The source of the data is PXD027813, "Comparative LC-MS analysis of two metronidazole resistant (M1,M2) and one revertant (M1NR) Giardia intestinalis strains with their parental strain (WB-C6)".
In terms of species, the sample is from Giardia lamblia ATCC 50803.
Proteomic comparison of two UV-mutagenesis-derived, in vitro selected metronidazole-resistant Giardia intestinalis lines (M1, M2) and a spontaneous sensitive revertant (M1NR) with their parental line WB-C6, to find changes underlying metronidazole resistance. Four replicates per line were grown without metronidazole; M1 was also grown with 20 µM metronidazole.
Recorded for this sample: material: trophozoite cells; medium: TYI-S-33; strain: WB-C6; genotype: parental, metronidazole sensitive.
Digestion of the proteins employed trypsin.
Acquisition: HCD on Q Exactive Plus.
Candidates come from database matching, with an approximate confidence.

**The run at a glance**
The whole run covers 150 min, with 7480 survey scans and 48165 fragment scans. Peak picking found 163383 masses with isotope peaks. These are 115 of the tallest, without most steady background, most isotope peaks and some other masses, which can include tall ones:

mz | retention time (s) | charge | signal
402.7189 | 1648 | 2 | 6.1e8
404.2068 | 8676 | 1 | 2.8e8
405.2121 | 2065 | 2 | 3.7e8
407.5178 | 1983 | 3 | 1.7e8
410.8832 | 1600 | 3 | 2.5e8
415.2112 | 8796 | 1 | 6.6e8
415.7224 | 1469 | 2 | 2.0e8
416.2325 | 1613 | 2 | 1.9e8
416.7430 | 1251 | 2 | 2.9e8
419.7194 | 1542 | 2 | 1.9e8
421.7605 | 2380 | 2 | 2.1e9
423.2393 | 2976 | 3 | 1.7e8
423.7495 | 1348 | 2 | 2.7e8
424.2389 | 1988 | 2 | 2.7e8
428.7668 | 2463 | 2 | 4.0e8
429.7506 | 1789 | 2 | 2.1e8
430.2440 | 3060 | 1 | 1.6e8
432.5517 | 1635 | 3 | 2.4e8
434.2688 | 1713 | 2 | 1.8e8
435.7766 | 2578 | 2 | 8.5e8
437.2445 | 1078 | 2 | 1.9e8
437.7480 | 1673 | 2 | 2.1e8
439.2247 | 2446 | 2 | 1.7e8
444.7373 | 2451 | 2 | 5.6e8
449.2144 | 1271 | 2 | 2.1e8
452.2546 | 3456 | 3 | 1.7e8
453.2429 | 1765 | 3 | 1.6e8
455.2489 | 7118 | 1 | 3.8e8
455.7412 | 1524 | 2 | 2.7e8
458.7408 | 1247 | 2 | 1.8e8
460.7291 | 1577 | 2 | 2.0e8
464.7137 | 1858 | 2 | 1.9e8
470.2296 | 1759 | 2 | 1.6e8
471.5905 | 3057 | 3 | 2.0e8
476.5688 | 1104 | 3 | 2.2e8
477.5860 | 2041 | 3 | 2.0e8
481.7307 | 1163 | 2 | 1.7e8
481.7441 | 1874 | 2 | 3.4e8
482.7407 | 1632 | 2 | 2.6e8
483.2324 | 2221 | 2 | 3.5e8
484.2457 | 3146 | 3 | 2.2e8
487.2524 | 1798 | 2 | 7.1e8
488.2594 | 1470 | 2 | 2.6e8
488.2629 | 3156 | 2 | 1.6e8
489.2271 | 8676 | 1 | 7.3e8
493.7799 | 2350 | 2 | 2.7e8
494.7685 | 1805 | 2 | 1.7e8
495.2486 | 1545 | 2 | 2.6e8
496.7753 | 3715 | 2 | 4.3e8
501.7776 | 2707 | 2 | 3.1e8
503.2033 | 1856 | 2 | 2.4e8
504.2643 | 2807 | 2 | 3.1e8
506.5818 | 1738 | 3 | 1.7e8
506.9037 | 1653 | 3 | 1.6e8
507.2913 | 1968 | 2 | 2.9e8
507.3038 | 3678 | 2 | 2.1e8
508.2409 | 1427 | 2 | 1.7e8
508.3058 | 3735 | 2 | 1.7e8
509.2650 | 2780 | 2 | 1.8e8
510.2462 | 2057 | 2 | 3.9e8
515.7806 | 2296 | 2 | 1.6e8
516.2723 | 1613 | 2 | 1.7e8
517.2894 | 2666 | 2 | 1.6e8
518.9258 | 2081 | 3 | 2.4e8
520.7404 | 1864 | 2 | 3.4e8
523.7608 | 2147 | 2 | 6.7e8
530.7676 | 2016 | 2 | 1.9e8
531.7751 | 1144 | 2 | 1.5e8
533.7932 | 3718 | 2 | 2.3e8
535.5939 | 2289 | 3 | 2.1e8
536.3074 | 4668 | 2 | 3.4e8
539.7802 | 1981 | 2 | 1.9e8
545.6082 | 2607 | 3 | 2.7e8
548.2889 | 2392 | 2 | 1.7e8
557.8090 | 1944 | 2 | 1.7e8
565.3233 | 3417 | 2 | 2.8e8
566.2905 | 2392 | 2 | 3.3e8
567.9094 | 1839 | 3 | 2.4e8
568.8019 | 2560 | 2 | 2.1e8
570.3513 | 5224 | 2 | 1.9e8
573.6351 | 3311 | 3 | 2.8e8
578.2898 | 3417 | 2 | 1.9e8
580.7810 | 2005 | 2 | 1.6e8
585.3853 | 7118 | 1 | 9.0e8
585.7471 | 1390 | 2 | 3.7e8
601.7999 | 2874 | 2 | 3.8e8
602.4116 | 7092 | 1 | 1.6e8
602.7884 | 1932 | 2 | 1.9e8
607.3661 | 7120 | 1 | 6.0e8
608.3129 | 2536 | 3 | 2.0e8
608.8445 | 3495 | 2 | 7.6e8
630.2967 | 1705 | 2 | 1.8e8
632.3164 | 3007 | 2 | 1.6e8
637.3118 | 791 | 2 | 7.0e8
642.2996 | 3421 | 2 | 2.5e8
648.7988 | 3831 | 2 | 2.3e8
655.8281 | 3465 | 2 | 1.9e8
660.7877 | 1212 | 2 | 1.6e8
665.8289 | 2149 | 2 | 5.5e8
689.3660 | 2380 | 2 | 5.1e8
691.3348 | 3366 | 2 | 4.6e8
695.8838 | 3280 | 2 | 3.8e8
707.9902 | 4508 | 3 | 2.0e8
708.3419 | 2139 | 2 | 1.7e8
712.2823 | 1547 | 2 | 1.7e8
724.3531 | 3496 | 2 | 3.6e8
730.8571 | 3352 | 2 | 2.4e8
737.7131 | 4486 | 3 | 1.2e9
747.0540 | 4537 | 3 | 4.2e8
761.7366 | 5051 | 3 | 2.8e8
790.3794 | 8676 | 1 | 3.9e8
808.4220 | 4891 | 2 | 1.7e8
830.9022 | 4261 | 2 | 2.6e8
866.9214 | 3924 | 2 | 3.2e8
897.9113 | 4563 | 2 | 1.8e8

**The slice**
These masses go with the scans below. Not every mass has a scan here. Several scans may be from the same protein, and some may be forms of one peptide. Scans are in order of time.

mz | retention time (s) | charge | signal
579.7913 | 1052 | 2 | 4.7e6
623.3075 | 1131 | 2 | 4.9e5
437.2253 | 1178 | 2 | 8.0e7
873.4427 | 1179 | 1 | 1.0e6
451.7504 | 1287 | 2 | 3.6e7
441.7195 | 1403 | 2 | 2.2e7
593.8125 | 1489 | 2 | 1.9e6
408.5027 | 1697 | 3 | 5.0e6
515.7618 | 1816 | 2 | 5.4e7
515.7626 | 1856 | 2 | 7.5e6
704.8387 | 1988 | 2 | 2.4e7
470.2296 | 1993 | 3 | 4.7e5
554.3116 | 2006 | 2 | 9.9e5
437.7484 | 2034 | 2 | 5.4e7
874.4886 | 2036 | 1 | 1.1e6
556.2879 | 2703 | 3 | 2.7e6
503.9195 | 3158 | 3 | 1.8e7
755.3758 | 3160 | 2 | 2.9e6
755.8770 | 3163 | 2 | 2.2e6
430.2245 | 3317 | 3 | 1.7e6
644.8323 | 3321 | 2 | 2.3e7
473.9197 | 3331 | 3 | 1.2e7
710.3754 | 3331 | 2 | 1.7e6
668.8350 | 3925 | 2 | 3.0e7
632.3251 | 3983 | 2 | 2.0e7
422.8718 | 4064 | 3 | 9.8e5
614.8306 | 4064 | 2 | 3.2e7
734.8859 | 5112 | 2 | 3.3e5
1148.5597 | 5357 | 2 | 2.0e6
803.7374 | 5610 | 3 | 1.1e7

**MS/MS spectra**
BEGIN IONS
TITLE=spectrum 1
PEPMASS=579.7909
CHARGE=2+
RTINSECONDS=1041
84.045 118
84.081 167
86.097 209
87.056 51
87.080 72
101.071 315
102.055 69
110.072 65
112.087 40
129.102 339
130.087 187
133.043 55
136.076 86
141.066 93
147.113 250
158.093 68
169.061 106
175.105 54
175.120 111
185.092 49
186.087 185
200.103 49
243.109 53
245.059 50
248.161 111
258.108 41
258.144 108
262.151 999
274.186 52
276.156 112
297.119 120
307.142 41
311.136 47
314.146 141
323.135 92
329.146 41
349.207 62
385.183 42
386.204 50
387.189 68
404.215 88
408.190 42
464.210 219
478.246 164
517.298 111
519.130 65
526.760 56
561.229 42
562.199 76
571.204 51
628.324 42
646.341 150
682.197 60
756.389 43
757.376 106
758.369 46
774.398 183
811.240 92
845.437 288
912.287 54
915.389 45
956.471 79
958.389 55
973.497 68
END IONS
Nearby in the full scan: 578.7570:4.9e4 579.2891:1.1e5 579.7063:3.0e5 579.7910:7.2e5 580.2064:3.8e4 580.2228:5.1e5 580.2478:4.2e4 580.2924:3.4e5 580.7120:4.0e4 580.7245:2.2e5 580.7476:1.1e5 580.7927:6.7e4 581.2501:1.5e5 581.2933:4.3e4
What it could be:
1) ANQAQELQEK (0.99)
From: Median body protein (GL50803_0016343, A8BER9)
Interpreted peaks:
imm(E-18)	84.045
imm(K-17)	84.081
imm(L/I)	86.097
imm(N)	87.056
imm(Q)	101.071
imm(E)	102.055
y1-18	129.102
y1-17	130.087
y1	147.113
a2	158.093
b2-17	169.061
b2	186.087
internal QA	200.103
internal NQ	243.109
internal QE	258.108
y2-18	258.144
y2	276.156
b3-17	297.119
internal AQE-18	311.136
b3	314.146
internal AQE	329.146
b4	385.183
y3-18	386.204
y3-17	387.189
y3	404.215
y8-18^2	478.246
y4	517.298
y5-18	628.324
y5	646.341
y6-18	756.389
y6-17	757.376
y6	774.398
y7	845.437
y8-17	956.471
y8	973.497

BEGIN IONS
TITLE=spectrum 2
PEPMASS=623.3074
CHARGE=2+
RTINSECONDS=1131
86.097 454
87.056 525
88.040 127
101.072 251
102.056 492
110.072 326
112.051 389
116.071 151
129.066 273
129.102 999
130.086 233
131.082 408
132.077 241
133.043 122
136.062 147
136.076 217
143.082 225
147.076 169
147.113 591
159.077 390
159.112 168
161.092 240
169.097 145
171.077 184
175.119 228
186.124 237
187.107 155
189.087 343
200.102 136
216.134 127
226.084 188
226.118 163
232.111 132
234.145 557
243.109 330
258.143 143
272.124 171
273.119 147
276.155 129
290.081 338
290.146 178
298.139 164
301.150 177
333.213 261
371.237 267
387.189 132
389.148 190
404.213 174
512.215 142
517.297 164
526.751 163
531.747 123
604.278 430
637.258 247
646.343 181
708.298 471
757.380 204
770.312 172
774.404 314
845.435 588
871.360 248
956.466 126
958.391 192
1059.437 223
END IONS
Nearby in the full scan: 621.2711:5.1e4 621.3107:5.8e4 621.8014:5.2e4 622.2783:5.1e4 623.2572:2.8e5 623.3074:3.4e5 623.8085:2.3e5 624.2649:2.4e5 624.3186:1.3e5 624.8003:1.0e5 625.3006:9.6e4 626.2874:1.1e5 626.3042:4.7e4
Compared with scan 1, this peptide measures about 87.03 Da heavier. The peaks in common include that scan's y1, y2, y3, y4, y5, y6 and y7. Shifted by that mass: that scan's b2 to 273.119 (b3 here).
What it could be:
1) SANQAQELQEK (0.99)
From: Median body protein (GL50803_0016343, A8BER9)
Interpreted peaks:
imm(L/I)	86.097
imm(N)	87.056
imm(Q)	101.072
imm(E)	102.056
y1-18	129.102
y1-17	130.086
a2	131.082
y1	147.113
b2	159.077
y2-18	258.143
b3	273.119
y2	276.155
y3-17	387.189
y3	404.213
y4	517.297
y5	646.343
y6-17	757.380
y6	774.404
y7	845.435
y8-17	956.466

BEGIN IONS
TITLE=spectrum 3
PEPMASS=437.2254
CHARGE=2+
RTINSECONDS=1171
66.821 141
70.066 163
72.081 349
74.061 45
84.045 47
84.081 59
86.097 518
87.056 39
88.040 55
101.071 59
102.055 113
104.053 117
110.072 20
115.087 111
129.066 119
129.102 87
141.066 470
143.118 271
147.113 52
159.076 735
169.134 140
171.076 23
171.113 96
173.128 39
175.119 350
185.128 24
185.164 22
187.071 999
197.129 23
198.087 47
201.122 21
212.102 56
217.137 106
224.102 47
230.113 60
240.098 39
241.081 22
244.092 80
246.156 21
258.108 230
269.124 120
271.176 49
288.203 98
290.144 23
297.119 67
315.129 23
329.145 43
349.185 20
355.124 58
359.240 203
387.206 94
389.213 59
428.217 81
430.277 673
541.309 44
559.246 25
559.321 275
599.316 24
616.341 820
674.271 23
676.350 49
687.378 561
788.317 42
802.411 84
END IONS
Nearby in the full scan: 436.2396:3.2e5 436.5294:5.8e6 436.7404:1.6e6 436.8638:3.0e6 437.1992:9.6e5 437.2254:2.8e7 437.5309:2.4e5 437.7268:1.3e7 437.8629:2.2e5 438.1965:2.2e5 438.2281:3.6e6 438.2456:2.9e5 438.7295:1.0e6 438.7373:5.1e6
What it could be:
1) ADAGEAALR (0.99)
From: Median body protein (GL50803_0016343, A8BER9)
Interpreted peaks:
imm(E-18)	84.045
imm(L/I)	86.097
imm(D)	88.040
internal AG-28	101.071
imm(E)	102.055
internal AG	129.066
a2	159.076
y1	175.119
internal AL	185.128
b2	187.071
a3	230.113
b3-18	240.098
internal DAG	244.092
b3	258.108
y2-17	271.176
y2	288.203
b4-18	297.119
b4	315.129
internal AGEA	329.145
y3	359.240
prec-18^2	428.217
y4	430.277
y5-18	541.309
y5	559.321
y6-17	599.316
y6	616.341
y7	687.378
y8	802.411

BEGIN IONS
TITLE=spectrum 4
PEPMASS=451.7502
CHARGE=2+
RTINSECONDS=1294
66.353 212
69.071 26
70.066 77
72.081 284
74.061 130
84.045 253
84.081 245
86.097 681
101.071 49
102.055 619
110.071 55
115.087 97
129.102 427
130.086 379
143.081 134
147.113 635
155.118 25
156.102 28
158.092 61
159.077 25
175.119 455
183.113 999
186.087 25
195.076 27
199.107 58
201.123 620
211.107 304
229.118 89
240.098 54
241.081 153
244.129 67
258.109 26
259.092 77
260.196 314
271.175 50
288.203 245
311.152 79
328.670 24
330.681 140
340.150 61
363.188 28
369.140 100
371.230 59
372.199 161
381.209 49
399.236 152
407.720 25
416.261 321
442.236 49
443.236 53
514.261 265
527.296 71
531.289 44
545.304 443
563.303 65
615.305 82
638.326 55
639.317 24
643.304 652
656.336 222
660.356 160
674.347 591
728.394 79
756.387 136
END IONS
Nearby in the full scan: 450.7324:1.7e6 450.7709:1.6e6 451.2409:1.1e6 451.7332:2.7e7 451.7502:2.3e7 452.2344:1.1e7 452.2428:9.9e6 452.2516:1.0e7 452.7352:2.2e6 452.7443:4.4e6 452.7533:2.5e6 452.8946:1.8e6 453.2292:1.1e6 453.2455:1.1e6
What it could be:
1) RLEDEIK (0.90)
From: Median body protein (GL50803_0016343, A8BER9)
Interpreted peaks:
imm(E-18)	84.045
imm(K-17)	84.081
imm(L/I)	86.097
imm(E)	102.055
y1-18	129.102
y1-17	130.086
y1	147.113
y2	260.196
y3-18	371.230
b3	399.236
prec-17^2	443.236
b4	514.261
a5	615.305
b5	643.304
a6	728.394
b6	756.387

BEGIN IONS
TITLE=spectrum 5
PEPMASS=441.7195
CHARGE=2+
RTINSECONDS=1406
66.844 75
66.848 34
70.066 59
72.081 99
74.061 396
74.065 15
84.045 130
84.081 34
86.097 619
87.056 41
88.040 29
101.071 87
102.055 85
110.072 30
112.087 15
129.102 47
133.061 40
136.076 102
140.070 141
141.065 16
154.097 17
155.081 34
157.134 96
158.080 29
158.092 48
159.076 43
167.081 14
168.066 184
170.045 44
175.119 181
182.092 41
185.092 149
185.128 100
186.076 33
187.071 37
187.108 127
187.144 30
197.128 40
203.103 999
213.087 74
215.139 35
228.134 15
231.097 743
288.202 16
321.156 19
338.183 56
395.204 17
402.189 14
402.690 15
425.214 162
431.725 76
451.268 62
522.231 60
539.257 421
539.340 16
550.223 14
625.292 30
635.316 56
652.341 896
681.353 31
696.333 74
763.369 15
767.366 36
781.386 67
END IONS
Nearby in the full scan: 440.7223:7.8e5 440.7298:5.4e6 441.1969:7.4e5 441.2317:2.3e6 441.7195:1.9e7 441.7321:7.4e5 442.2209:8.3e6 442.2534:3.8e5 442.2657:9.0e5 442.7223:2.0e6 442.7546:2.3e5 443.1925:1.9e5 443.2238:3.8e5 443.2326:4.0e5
What it could be:
1) TELNSYR (0.99)
From: Median body protein (GL50803_0016343, A8BER9)
Interpreted peaks:
a1	74.061
imm(E-18)	84.045
imm(L/I)	86.097
imm(N)	87.056
imm(E)	102.055
imm(R-17)	112.087
imm(Y)	136.076
y1-17	158.092
y1	175.119
a2	203.103
b2-18	213.087
internal LN	228.134
b2	231.097
y2-17	321.156
y2	338.183
y3	425.214
y4-17	522.231
y4	539.257
y5-17	635.316
y5	652.341
y6-18	763.369
y6	781.386

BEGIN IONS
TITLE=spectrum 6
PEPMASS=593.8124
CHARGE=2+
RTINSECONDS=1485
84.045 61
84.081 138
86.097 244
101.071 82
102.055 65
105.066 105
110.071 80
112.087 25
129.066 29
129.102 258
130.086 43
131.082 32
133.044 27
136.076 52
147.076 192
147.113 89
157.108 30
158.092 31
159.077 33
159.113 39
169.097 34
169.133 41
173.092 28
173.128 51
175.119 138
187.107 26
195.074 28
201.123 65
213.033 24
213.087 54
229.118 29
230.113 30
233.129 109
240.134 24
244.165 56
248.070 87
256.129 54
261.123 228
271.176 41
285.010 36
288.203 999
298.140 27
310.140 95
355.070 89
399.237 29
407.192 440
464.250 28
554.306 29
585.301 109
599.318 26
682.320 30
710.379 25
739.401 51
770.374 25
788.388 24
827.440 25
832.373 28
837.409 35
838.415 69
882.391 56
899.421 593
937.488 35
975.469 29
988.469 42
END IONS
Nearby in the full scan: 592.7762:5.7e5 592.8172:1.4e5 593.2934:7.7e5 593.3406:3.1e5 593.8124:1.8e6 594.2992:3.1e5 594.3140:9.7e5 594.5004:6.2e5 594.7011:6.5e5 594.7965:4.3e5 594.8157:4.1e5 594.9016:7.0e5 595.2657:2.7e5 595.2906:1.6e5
What it could be:
1) RLEAENADLR (0.55)
From: Median body protein (GL50803_0016343, A8BER9), if the peptide is right
Interpreted peaks:
imm(E-18)	84.045
imm(L/I)	86.097
imm(E)	102.055
imm(R-17)	112.087
y1-18	157.108
y1-17	158.092
y1	175.119
internal DL-28	201.123
internal DL	229.118
y2-17	271.176
y2	288.203
b3	399.237
prec-17^2	585.301
b5	599.318
y7-18	770.374
y7	788.388
b8-17	882.391
b8	899.421

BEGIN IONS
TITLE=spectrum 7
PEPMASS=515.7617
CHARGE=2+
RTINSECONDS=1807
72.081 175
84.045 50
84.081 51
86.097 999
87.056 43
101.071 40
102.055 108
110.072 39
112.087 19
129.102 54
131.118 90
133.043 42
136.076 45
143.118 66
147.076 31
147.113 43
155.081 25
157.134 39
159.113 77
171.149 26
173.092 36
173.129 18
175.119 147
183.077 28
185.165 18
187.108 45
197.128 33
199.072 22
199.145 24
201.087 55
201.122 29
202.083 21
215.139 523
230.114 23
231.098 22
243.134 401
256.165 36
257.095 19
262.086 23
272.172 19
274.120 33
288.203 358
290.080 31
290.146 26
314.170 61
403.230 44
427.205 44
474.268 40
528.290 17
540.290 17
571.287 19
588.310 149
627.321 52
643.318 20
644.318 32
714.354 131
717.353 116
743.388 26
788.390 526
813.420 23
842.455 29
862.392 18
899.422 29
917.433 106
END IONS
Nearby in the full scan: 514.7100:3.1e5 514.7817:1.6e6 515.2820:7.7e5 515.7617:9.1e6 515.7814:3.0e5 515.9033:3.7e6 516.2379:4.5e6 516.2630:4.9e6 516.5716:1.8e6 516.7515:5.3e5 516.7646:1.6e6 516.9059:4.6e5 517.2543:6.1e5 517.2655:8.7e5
What it could be:
1) LEAENADLR (0.99)
From: Median body protein (GL50803_0016343, A8BER9)
Interpreted peaks:
imm(E-18)	84.045
imm(L/I)	86.097
imm(N)	87.056
imm(E)	102.055
imm(R-17)	112.087
internal EA-28	173.092
y1	175.119
internal EA-18	183.077
internal EA	201.087
a2	215.139
b2	243.134
y2	288.203
b3	314.170
y3	403.230
y4	474.268
y5-17	571.287
y5	588.310
y6	717.353
y7	788.390
y8-18	899.422
y8	917.433

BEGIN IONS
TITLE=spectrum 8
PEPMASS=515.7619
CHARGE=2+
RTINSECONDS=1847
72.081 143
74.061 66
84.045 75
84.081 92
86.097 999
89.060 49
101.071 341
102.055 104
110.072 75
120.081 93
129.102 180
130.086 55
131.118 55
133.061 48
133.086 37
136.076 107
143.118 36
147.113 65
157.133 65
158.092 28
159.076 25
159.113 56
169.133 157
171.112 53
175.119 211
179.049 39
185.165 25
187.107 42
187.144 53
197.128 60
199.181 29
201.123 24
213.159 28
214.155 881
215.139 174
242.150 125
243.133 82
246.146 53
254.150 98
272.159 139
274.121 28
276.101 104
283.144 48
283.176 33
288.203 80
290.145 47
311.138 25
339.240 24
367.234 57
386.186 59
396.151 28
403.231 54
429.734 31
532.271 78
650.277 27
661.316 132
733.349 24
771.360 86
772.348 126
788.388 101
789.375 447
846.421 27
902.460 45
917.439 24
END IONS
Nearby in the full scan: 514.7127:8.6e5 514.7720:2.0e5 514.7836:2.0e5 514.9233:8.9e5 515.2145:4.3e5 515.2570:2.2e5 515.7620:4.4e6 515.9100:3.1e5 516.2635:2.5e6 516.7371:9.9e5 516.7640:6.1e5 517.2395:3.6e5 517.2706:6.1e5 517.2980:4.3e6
The same precursor as scan 7. The peaks in common include that scan's b2, y1, y2, y3, y7 and y8.
What it could be:
1) LEAENADLR (0.99)
From: Median body protein (GL50803_0016343, A8BER9)
Interpreted peaks:
imm(E-18)	84.045
imm(L/I)	86.097
imm(E)	102.055
y1-17	158.092
y1	175.119
a2	215.139
b2	243.133
y2	288.203
y7-17^2	386.186
y3	403.231
y7-17	771.360
y7	788.388
y8	917.439

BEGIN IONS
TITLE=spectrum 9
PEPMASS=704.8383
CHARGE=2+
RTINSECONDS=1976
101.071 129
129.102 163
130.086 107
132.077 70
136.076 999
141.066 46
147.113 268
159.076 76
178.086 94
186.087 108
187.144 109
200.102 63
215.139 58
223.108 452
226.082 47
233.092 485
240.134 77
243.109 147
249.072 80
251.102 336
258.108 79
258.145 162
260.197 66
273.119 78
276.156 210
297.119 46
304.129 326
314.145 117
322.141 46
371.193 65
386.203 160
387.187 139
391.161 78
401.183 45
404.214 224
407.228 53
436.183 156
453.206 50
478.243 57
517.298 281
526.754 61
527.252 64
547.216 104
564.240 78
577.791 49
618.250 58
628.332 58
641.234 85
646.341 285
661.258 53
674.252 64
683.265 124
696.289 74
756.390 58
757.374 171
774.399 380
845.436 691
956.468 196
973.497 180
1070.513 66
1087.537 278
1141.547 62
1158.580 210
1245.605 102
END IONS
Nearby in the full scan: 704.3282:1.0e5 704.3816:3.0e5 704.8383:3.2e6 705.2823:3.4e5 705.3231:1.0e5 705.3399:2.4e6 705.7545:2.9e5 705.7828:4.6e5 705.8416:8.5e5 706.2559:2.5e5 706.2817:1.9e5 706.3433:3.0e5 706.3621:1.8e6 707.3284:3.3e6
Against scan 2, the neutral mass is about 163.06 Da heavier. Recurring here: scan 2's y1, y2, y3, y4, y5, y6 and y7. Shifted by that mass: scan 2's b2 to 322.141 (b3 here), b3 to 436.183 (b4 here).
What it could be:
1) YSANQAQELQEK (0.99)
From: Median body protein (GL50803_0016343, A8BER9)
Interpreted peaks:
imm(Q)	101.071
y1-18	129.102
y1-17	130.086
imm(Y)	136.076
internal SA-18	141.066
y1	147.113
internal SA	159.076
internal AN	186.087
internal QA	200.102
a2	223.108
b2-18	233.092
internal NQ	243.109
b2	251.102
internal QE	258.108
y2-18	258.145
internal SAN	273.119
y2	276.156
b3-18	304.129
internal ANQ	314.145
b3	322.141
internal QEL	371.193
y3-18	386.203
y3-17	387.187
y3	404.214
b4	436.183
y8-18^2	478.243
y4	517.298
b5-17	547.216
b5	564.240
b6-17	618.250
y5-18	628.332
y5	646.341
y6-18	756.390
y6-17	757.374
y6	774.399
y7	845.436
y8-17	956.468
y8	973.497
y9-17	1070.513
y9	1087.537
y10-17	1141.547
y10	1158.580
y11	1245.605

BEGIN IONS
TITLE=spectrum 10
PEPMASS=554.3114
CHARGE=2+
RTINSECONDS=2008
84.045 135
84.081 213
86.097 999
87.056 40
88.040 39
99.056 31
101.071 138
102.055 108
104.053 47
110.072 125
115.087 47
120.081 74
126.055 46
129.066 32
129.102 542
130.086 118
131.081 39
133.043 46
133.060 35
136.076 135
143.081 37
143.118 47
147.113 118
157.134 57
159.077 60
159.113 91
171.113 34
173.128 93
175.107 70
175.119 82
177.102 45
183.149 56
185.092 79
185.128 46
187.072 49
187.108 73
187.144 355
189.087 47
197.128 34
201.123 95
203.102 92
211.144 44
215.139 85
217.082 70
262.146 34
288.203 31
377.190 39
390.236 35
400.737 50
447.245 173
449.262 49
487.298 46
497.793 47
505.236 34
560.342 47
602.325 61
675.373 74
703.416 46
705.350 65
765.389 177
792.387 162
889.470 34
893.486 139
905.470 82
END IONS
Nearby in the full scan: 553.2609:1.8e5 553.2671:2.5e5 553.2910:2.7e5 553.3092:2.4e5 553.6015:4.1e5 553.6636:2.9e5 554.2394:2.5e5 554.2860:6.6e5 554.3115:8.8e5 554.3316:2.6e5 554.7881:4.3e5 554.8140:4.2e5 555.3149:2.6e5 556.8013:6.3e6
What it could be:
1) TIKYDQLAR (0.99)
From: Median body protein (GL50803_0016343, A8BER9)
Interpreted peaks:
imm(Q-17)	84.045
imm(K-17)	84.081
imm(L/I)	86.097
imm(D)	88.040
imm(Q)	101.071
imm(Y)	136.076
y1	175.119
a2	187.144
b2-18	197.128
b2	215.139
y7^2	447.245
y4	487.298
y5	602.325
y6	765.389
y7	893.486

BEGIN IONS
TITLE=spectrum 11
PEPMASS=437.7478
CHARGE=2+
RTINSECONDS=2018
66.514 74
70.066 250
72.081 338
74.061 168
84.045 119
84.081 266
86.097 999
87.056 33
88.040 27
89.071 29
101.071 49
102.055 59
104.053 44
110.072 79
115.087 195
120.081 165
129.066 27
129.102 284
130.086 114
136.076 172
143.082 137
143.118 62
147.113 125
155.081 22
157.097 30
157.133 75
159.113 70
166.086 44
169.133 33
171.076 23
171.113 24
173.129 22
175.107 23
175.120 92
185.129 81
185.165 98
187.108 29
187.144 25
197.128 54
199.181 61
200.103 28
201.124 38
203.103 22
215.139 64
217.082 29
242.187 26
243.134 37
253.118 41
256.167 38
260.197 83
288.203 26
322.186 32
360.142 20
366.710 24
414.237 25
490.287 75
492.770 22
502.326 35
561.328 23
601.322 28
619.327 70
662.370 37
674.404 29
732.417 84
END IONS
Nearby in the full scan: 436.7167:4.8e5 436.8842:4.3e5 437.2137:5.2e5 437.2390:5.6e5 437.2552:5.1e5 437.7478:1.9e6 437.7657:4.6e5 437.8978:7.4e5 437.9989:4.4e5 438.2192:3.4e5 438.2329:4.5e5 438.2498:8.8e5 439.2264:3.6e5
What it could be:
1) AALETELK (0.99)
From: Median body protein (GL50803_0016343, A8BER9)
Interpreted peaks:
imm(T)	74.061
imm(E-18)	84.045
imm(K-17)	84.081
imm(L/I)	86.097
imm(E)	102.055
a2	115.087
y1-18	129.102
y1-17	130.086
b2	143.082
y1	147.113
y2-18	242.187
b3	256.167
y2	260.197
internal ETE	360.142
y6^2	366.710
y4	490.287
y5-18	601.322
y5	619.327
y6	732.417

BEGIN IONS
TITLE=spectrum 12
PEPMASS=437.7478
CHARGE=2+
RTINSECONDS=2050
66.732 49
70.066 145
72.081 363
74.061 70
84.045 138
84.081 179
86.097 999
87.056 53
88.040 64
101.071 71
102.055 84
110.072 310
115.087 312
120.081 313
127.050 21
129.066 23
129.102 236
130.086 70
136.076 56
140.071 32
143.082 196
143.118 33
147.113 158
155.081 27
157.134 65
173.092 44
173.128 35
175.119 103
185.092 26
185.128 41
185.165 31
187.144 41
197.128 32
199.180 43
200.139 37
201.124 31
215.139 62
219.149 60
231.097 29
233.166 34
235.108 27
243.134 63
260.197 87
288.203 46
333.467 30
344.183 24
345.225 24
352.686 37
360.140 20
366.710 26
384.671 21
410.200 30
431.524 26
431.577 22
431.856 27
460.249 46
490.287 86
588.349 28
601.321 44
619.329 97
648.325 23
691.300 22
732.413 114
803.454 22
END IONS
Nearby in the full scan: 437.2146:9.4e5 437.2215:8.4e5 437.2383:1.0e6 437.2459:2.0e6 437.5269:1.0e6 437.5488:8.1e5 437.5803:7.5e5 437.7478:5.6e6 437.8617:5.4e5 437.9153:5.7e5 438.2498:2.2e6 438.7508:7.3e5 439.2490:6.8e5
Same precursor as scan 11. The peaks in common include that scan's b2, y1, y2, y4, y5, y6 and y6^2.
What it could be:
1) AALETELK (0.99)
From: Median body protein (GL50803_0016343, A8BER9)
Interpreted peaks:
imm(T)	74.061
imm(E-18)	84.045
imm(K-17)	84.081
imm(L/I)	86.097
imm(E)	102.055
a2	115.087
y1-18	129.102
y1-17	130.086
b2	143.082
y1	147.113
y2	260.197
internal LET	344.183
internal ETE	360.140
y6^2	366.710
y4	490.287
y5-18	601.321
y5	619.329
y6	732.413
y7	803.454

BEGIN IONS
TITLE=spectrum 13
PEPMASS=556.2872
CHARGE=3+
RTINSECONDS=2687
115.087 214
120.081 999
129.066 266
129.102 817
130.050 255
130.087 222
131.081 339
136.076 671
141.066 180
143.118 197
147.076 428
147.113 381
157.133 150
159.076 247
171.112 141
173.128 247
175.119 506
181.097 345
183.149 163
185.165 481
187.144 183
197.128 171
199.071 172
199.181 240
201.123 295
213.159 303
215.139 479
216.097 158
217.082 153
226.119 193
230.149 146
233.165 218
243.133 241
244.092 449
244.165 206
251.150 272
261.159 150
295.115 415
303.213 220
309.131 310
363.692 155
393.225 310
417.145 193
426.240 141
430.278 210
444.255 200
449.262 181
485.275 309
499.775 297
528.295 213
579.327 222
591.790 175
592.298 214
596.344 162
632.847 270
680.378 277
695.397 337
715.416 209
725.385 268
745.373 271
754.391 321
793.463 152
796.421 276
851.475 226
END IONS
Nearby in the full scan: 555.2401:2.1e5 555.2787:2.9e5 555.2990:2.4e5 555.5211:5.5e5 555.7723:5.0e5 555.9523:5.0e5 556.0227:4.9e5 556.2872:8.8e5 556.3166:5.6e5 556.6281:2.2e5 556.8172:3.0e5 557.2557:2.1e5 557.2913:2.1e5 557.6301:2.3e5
What it could be:
1) GTNEDIDKLTFEKR isolated at M+1 (0.99)
From: Median body protein (GL50803_0016343, A8BER9)
Interpreted peaks:
imm(F)	120.081
a2	131.081
b2-18	141.066
b2	159.076
y1	175.119
y2	303.213
y4	579.327
y10^2	632.847
y5	680.378
y12-18^2	745.373
y12^2	754.391
y6	793.463

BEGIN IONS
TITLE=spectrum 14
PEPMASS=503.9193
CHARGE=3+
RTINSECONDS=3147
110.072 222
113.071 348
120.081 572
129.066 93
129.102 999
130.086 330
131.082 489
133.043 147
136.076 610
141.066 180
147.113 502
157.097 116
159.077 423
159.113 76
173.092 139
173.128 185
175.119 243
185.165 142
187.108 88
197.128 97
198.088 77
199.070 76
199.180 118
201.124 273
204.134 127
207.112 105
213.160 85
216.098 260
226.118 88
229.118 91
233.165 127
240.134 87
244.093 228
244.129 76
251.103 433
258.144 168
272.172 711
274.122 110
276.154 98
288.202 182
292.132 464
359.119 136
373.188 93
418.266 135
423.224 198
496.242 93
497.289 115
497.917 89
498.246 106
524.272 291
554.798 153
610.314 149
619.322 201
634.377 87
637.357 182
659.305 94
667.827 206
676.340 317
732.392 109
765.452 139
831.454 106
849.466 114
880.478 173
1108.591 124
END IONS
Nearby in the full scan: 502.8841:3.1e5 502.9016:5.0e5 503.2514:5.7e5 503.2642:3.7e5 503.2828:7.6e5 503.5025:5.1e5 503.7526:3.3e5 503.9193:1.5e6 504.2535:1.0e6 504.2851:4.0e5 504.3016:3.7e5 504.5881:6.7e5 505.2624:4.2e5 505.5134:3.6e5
What it could be:
1) GTNEDIDKLTFEK (0.99)
From: Median body protein (GL50803_0016343, A8BER9)
Interpreted peaks:
imm(F)	120.081
y1-18	129.102
y1-17	130.086
a2	131.082
b2-18	141.066
y1	147.113
b2	159.077
y2-18	258.144
y2	276.154
internal NED	359.119
y3	423.224
y8^2	497.289
prec-18^3	497.917
prec-17^3	498.246
y4	524.272
y9^2	554.798
y10-18^2	610.314
y10^2	619.322
y5	637.357
y11-17^2	667.827
y11^2	676.340
y6	765.452
y7	880.478
y9	1108.591

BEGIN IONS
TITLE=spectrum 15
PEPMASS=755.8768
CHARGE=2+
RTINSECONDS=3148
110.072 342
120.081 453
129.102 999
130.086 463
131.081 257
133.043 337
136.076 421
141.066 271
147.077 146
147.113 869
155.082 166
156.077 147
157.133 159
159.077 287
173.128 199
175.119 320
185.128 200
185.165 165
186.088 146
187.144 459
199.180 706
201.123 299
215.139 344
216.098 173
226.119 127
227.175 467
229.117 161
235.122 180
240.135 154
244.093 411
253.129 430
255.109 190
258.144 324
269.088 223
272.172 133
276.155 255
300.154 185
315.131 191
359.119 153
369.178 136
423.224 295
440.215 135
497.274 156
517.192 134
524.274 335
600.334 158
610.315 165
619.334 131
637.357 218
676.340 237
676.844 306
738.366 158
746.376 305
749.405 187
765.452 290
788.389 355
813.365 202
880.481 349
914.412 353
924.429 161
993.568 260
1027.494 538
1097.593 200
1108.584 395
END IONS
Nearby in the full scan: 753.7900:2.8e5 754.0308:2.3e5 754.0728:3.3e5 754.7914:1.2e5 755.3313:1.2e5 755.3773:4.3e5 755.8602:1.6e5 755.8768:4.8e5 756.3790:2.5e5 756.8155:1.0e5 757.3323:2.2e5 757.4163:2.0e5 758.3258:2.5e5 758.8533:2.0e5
What it could be:
1) GTNEDIDKLTFEK isolated at M+1 (0.99)
From: Median body protein (GL50803_0016343, A8BER9)
Interpreted peaks:
imm(F)	120.081
y1-18	129.102
y1-17	130.086
a2	131.081
b2-18	141.066
y1	147.113
b2	159.077
b3-18	255.109
y2-18	258.144
y2	276.155
internal NED	359.119
y3	423.224
b5	517.192
y4	524.274
y10-18^2	610.315
y5	637.357
y11^2	676.340
y11^2 13C	676.844
prec-18^2	746.376
y6	765.452
y7	880.481
y8	993.568
y9	1108.584

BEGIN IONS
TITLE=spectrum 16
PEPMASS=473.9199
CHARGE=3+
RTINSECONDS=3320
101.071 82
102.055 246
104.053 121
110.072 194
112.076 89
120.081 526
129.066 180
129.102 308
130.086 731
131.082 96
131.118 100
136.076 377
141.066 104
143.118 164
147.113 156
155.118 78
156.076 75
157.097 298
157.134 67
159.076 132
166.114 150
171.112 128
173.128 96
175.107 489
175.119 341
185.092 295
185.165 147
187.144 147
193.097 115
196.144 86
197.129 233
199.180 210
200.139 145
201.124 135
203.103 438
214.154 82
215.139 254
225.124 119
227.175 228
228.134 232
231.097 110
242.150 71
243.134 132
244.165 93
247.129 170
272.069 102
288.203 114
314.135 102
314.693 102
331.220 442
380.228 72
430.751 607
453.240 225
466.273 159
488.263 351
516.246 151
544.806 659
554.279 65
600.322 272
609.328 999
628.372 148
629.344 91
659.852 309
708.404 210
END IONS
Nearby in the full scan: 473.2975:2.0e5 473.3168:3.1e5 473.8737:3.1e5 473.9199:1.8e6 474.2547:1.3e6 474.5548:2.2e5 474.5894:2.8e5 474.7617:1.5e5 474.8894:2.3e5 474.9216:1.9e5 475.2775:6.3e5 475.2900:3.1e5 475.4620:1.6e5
What it could be:
1) TTEIDTLISDRR (0.99)
From: Median body protein (GL50803_0016343, A8BER9)
Interpreted peaks:
imm(E)	102.055
y2^2	166.114
internal IS-28	173.128
a2	175.107
y1	175.119
b2-18	185.092
internal TL-28	187.144
internal TL-18	197.129
internal LI-28	199.180
internal IS	201.124
b2	203.103
internal TL	215.139
internal EI-18	225.124
internal LI	227.175
internal TE	231.097
internal EI	243.134
b3-18	314.135
y2	331.220
y6^2	380.228
y7^2	430.751
y8^2	488.263
y9^2	544.806
y10-18^2	600.322
y10^2	609.328
y11^2	659.852

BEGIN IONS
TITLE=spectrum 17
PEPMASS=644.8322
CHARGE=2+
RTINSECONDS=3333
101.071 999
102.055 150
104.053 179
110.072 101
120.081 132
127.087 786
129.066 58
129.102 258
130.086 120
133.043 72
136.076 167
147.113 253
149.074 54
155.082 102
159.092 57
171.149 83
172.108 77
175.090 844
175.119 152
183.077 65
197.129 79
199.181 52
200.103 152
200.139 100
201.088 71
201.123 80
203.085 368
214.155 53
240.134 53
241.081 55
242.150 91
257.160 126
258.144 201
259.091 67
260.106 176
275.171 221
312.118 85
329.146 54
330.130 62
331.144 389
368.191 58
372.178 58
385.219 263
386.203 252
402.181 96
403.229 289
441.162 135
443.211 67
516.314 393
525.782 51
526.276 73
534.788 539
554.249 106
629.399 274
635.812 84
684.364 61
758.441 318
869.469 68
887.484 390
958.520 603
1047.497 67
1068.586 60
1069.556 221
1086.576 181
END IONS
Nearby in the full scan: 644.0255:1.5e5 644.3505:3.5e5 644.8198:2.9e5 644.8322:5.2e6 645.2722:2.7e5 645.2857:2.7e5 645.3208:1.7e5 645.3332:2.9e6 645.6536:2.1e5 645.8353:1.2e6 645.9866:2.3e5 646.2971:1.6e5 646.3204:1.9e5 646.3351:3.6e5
What it could be:
1) AMQAEELLQQK (0.99)
From: Median body protein (GL50803_0016343, A8BER9)
Interpreted peaks:
imm(Q)	101.071
imm(E)	102.055
imm(M)	104.053
y1-18	129.102
y1-17	130.086
y1	147.113
internal QA-28	172.108
a2	175.090
internal AE-18	183.077
internal QA	200.103
internal AE	201.088
b2	203.085
internal LQ-28	214.155
internal EE-18	241.081
internal LQ	242.150
y2-18	257.160
y2-17	258.144
internal EE	259.091
internal MQ	260.106
y2	275.171
internal AEE-18	312.118
internal QAE	329.146
internal AEE	330.130
b3	331.144
internal EEL	372.178
y3-18	385.219
y3-17	386.203
b4	402.181
y3	403.229
internal AEEL	443.211
y4	516.314
y9-18^2	534.788
y5	629.399
y6	758.441
y7-18	869.469
y7	887.484
y8	958.520
y9-17	1069.556
y9	1086.576

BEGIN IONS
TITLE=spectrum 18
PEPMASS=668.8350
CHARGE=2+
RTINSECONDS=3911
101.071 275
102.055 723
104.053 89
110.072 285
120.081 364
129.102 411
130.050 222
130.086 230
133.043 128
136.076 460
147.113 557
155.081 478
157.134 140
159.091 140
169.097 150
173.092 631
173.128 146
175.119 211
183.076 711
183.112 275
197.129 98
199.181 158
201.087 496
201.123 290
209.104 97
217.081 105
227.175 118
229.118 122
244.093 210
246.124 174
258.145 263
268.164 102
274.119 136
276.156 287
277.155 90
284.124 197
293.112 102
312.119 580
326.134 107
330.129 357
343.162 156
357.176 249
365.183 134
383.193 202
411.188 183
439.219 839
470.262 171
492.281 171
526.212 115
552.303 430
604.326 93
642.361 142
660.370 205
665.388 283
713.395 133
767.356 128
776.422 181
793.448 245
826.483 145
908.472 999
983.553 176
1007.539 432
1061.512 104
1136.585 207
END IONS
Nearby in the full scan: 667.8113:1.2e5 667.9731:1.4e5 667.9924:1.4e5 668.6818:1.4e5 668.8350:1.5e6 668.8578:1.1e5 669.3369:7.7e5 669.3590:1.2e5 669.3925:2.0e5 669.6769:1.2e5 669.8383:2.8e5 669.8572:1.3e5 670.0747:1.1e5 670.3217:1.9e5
What it could be:
1) EAEVDQLLYEK (0.99)
From: Median body protein (GL50803_0016343, A8BER9)
Interpreted peaks:
imm(Q)	101.071
a1	102.055
y1-18	129.102
y1-17	130.086
imm(Y)	136.076
y1	147.113
a2	173.092
b2-18	183.076
internal LL-28	199.181
b2	201.087
internal EV-28	201.123
internal LL	227.175
internal EV	229.118
internal DQ	244.093
y2-18	258.145
y2	276.156
internal LY	277.155
internal YE	293.112
b3-18	312.119
b3	330.129
internal VDQ	343.162
internal DQL	357.176
b4-18	411.188
y3	439.219
internal DQLL	470.262
b5-18	526.212
y4	552.303
y5	665.388
b7-18	767.356
y6-17	776.422
y6	793.448
y7	908.472
y8	1007.539
b9	1061.512
y9	1136.585

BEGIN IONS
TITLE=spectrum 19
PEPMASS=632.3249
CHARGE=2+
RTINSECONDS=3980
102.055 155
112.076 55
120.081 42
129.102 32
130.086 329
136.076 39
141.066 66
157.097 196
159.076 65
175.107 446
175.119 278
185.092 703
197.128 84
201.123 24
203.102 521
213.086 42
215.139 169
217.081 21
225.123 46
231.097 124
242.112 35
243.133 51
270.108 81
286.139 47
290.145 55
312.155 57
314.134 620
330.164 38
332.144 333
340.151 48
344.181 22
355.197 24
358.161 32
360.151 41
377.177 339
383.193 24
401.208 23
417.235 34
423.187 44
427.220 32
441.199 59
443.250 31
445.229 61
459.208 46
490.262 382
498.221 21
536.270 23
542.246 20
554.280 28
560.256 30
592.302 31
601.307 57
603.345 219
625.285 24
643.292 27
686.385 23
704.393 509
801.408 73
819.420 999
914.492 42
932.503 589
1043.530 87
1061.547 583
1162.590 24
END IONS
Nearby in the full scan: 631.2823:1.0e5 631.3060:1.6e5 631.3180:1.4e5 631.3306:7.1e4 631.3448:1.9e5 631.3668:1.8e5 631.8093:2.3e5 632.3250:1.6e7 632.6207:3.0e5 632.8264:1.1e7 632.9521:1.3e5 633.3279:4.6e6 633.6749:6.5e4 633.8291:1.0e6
What it could be:
1) TTEIDTLISDR (0.99)
From: Median body protein (GL50803_0016343, A8BER9)
Interpreted peaks:
imm(E)	102.055
a2	175.107
y1	175.119
b2-18	185.092
internal TL-18	197.128
internal IS	201.123
b2	203.102
internal TE-18	213.086
internal TL	215.139
internal DT	217.081
internal EI-18	225.123
internal TE	231.097
internal EI	243.133
y2	290.145
internal IDT-18	312.155
b3-18	314.134
internal IDT	330.164
b3	332.144
internal EID-18	340.151
internal TEI	344.181
internal EID	358.161
y3-17	360.151
y3	377.177
y7-18^2	401.208
a4	417.235
b4-18	427.220
internal IDTL	443.250
b4	445.229
internal TEID	459.208
y4	490.262
b5-18	542.246
b5	560.256
y5	603.345
b6-18	643.292
y6-18	686.385
y6	704.393
y7-18	801.408
y7	819.420
y8-18	914.492
y8	932.503
y9-18	1043.530
y9	1061.547
y10	1162.590

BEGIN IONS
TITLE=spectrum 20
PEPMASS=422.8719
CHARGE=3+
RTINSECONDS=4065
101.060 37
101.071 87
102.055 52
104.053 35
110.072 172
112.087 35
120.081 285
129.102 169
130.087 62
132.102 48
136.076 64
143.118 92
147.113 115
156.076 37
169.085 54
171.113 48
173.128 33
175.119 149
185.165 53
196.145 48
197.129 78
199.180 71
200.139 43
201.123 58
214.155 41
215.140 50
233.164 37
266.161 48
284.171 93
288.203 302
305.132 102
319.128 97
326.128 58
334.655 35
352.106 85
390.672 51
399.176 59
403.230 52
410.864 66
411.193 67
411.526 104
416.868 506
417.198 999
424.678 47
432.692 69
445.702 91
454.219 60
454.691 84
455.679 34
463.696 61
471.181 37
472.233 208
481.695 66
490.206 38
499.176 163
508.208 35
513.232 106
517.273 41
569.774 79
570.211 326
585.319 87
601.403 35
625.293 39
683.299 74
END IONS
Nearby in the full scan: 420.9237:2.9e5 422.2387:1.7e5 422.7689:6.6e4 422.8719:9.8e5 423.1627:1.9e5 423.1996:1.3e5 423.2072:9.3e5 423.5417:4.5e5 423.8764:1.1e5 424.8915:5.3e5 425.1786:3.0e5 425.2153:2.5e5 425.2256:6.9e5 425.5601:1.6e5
What it could be:
1) QLVEELNDLR with a calcium ion in place of two protons (+37.947 Da) (unlocalised) (0.90)
From: Median body protein (GL50803_0016343, A8BER9)
Interpreted peaks:
a1	101.071
imm(E)	102.055
imm(R-17)	112.087
y1	175.119
a2	214.155
y2	288.203
y3	403.230
prec-18^3	416.868
prec-17^3	417.198
y7-18^2	454.691
y7^2	463.696
b4	508.208
y8^2	513.232
y4	517.273
y9^2	569.774

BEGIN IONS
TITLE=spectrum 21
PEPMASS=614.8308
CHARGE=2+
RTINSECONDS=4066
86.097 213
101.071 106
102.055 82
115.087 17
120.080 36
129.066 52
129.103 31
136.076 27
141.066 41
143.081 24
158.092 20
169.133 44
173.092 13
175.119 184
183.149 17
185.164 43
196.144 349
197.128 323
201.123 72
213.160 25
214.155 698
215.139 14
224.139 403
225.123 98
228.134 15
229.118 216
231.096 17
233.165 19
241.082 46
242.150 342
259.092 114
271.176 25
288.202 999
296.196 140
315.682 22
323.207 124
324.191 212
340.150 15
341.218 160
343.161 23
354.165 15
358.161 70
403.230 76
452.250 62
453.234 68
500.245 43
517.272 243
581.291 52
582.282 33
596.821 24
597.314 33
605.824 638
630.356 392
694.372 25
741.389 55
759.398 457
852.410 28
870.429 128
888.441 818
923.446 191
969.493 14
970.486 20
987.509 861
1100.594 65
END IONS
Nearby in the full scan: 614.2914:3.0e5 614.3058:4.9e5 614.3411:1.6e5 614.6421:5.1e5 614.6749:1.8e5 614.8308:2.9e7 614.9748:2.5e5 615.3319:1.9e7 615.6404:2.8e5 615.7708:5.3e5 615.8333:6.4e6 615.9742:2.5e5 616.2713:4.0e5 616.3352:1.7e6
Compared with scan 20, this peptide measures about 37.95 Da lighter. The peaks in common include scan 20's y1, y2, y3 and y4.
What it could be:
1) QLVEELNDLR (0.99)
From: Median body protein (GL50803_0016343, A8BER9)
Interpreted peaks:
imm(L/I)	86.097
a1	101.071
imm(E)	102.055
y1-17	158.092
y1	175.119
internal LV-28	185.164
internal VE-28	201.123
internal LV	213.160
a2	214.155
b2-18	224.139
b2-17	225.123
internal LN	228.134
internal VE	229.118
internal EE-28	231.096
internal EE-18	241.082
b2	242.150
internal EE	259.092
y2-17	271.176
y2	288.202
y5^2	315.682
b3-18	323.207
b3-17	324.191
internal VEE-18	340.150
b3	341.218
internal LND	343.161
internal VEE	358.161
y3	403.230
b4-18	452.250
b4-17	453.234
y4-17	500.245
y4	517.272
b5-18	581.291
b5-17	582.282
prec-18^2	605.824
y5	630.356
b6-18	694.372
y6-18	741.389
y6	759.398
y7-18	870.429
y7	888.441
b8-18	923.446
y8-18	969.493
y8-17	970.486
y8	987.509
y9	1100.594

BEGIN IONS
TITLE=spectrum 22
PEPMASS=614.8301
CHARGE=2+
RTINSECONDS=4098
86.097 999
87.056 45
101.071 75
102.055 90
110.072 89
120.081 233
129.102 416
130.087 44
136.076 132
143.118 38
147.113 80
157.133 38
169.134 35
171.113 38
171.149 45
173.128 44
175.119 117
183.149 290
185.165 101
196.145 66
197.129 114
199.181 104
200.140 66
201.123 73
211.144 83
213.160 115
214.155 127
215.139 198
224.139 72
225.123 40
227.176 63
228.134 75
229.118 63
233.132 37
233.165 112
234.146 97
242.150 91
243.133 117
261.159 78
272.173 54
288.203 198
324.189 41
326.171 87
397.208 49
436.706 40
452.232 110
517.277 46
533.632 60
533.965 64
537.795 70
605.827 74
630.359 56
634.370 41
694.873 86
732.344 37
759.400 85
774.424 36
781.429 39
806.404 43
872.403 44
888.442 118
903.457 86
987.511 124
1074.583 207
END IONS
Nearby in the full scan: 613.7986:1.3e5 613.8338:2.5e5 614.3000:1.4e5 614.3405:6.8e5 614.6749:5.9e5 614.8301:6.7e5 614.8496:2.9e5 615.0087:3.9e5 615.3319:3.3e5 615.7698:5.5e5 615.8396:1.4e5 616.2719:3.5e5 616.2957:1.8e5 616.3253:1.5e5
Same precursor as scan 21. The peaks in common include that scan's b2, y1, y2, y4, y5, y6, y7 and y8.
What it could be:
1) QLVEELNDLR (0.99)
From: Median body protein (GL50803_0016343, A8BER9)
Interpreted peaks:
imm(L/I)	86.097
imm(N)	87.056
a1	101.071
imm(E)	102.055
y1	175.119
a2	214.155
b2-18	224.139
b2-17	225.123
b2	242.150
y2	288.203
b3-17	324.189
y4	517.277
prec-18^2	605.827
y5	630.359
y6	759.400
y7	888.442
y8	987.511

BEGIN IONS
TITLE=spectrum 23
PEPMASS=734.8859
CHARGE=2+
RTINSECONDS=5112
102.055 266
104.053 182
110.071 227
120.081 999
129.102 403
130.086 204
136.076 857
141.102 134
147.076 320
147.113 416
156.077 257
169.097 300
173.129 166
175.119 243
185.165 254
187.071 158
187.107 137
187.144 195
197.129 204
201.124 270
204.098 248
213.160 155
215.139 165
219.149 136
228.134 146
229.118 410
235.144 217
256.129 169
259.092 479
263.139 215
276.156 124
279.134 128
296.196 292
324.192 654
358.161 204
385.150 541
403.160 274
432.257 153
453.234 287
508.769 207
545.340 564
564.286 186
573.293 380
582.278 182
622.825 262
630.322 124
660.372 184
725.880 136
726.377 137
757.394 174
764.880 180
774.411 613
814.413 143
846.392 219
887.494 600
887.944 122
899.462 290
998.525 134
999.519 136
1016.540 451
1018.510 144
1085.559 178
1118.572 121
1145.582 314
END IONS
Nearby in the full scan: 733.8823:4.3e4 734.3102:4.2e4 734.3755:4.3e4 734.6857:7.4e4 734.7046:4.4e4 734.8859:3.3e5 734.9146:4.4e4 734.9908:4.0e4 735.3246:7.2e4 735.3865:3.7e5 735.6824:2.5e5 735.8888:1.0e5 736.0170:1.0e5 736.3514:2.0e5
What it could be:
1) [Gln->pyro-Glu]-QLVEELNDLREK (0.99)
From: Median body protein (GL50803_0016343, A8BER9)
Interpreted peaks:
imm(E)	102.055
y1-18	129.102
y1-17	130.086
y1	147.113
internal LV-28	185.165
a2	197.129
internal VE-28	201.124
internal LV	213.160
internal LN	228.134
internal VE	229.118
internal EE	259.092
y2	276.156
a3	296.196
b3	324.192
internal VEE	358.161
y3	432.257
b4	453.234
y8^2	508.769
y4	545.340
y9-18^2	564.286
y9^2	573.293
b5	582.278
y10^2	622.825
y5	660.372
prec-18^2	725.880
prec-17^2	726.377
y6	774.411
y7	887.494
y8-18	998.525
y8-17	999.519
y8	1016.540
y9	1145.582

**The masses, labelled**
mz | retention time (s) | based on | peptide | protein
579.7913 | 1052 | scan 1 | ANQAQELQEK | GL50803_0016343
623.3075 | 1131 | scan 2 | SANQAQELQEK | GL50803_0016343
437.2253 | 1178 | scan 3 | ADAGEAALR | GL50803_0016343
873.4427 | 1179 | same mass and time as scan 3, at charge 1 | ADAGEAALR | GL50803_0016343
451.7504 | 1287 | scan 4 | RLEDEIK | GL50803_0016343
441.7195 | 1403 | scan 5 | TELNSYR | GL50803_0016343
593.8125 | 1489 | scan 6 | RLEAENADLR (uncertain) | GL50803_0016343, if the peptide is right
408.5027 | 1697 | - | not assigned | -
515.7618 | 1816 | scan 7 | LEAENADLR | GL50803_0016343
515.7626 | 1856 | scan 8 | LEAENADLR | GL50803_0016343
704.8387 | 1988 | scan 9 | YSANQAQELQEK | GL50803_0016343
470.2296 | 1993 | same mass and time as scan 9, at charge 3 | YSANQAQELQEK | GL50803_0016343
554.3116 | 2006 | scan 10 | TIKYDQLAR | GL50803_0016343
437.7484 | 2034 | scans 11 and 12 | AALETELK | GL50803_0016343
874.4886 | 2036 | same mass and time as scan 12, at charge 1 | AALETELK | GL50803_0016343
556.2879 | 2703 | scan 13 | GTNEDIDKLTFEKR isolated at M+1 | GL50803_0016343
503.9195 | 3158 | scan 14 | GTNEDIDKLTFEK | GL50803_0016343
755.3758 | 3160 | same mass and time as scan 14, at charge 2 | GTNEDIDKLTFEK | GL50803_0016343
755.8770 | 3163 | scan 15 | GTNEDIDKLTFEK isolated at M+1 | GL50803_0016343
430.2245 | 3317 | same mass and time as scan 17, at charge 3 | AMQAEELLQQK | GL50803_0016343
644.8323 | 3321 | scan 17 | AMQAEELLQQK | GL50803_0016343
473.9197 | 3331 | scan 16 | TTEIDTLISDRR | GL50803_0016343
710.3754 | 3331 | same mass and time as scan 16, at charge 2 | TTEIDTLISDRR | GL50803_0016343
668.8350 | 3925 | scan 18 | EAEVDQLLYEK | GL50803_0016343
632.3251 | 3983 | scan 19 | TTEIDTLISDR | GL50803_0016343
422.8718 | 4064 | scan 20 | QLVEELNDLR with a calcium ion in place of two protons (+37.947 Da) (unlocalised) | GL50803_0016343
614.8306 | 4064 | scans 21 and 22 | QLVEELNDLR | GL50803_0016343
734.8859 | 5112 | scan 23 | [Gln->pyro-Glu]-QLVEELNDLREK | GL50803_0016343
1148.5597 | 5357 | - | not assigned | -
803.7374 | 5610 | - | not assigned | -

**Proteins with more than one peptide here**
- Scans 1, 2, 3, 4, 5, 7, 8, 9, 10, 11, 12, 13, 14, 15, 16, 17, 18, 19, 20, 21, 22 and 23: 17 peptides of Median body protein (GL50803_0016343, A8BER9). These scans cover residues 288-296, 315-337, 351-359, 363-369, 395-406, 416-426, 431-472 and 475-482 of its 857 residues. Scan 6 may belong here too.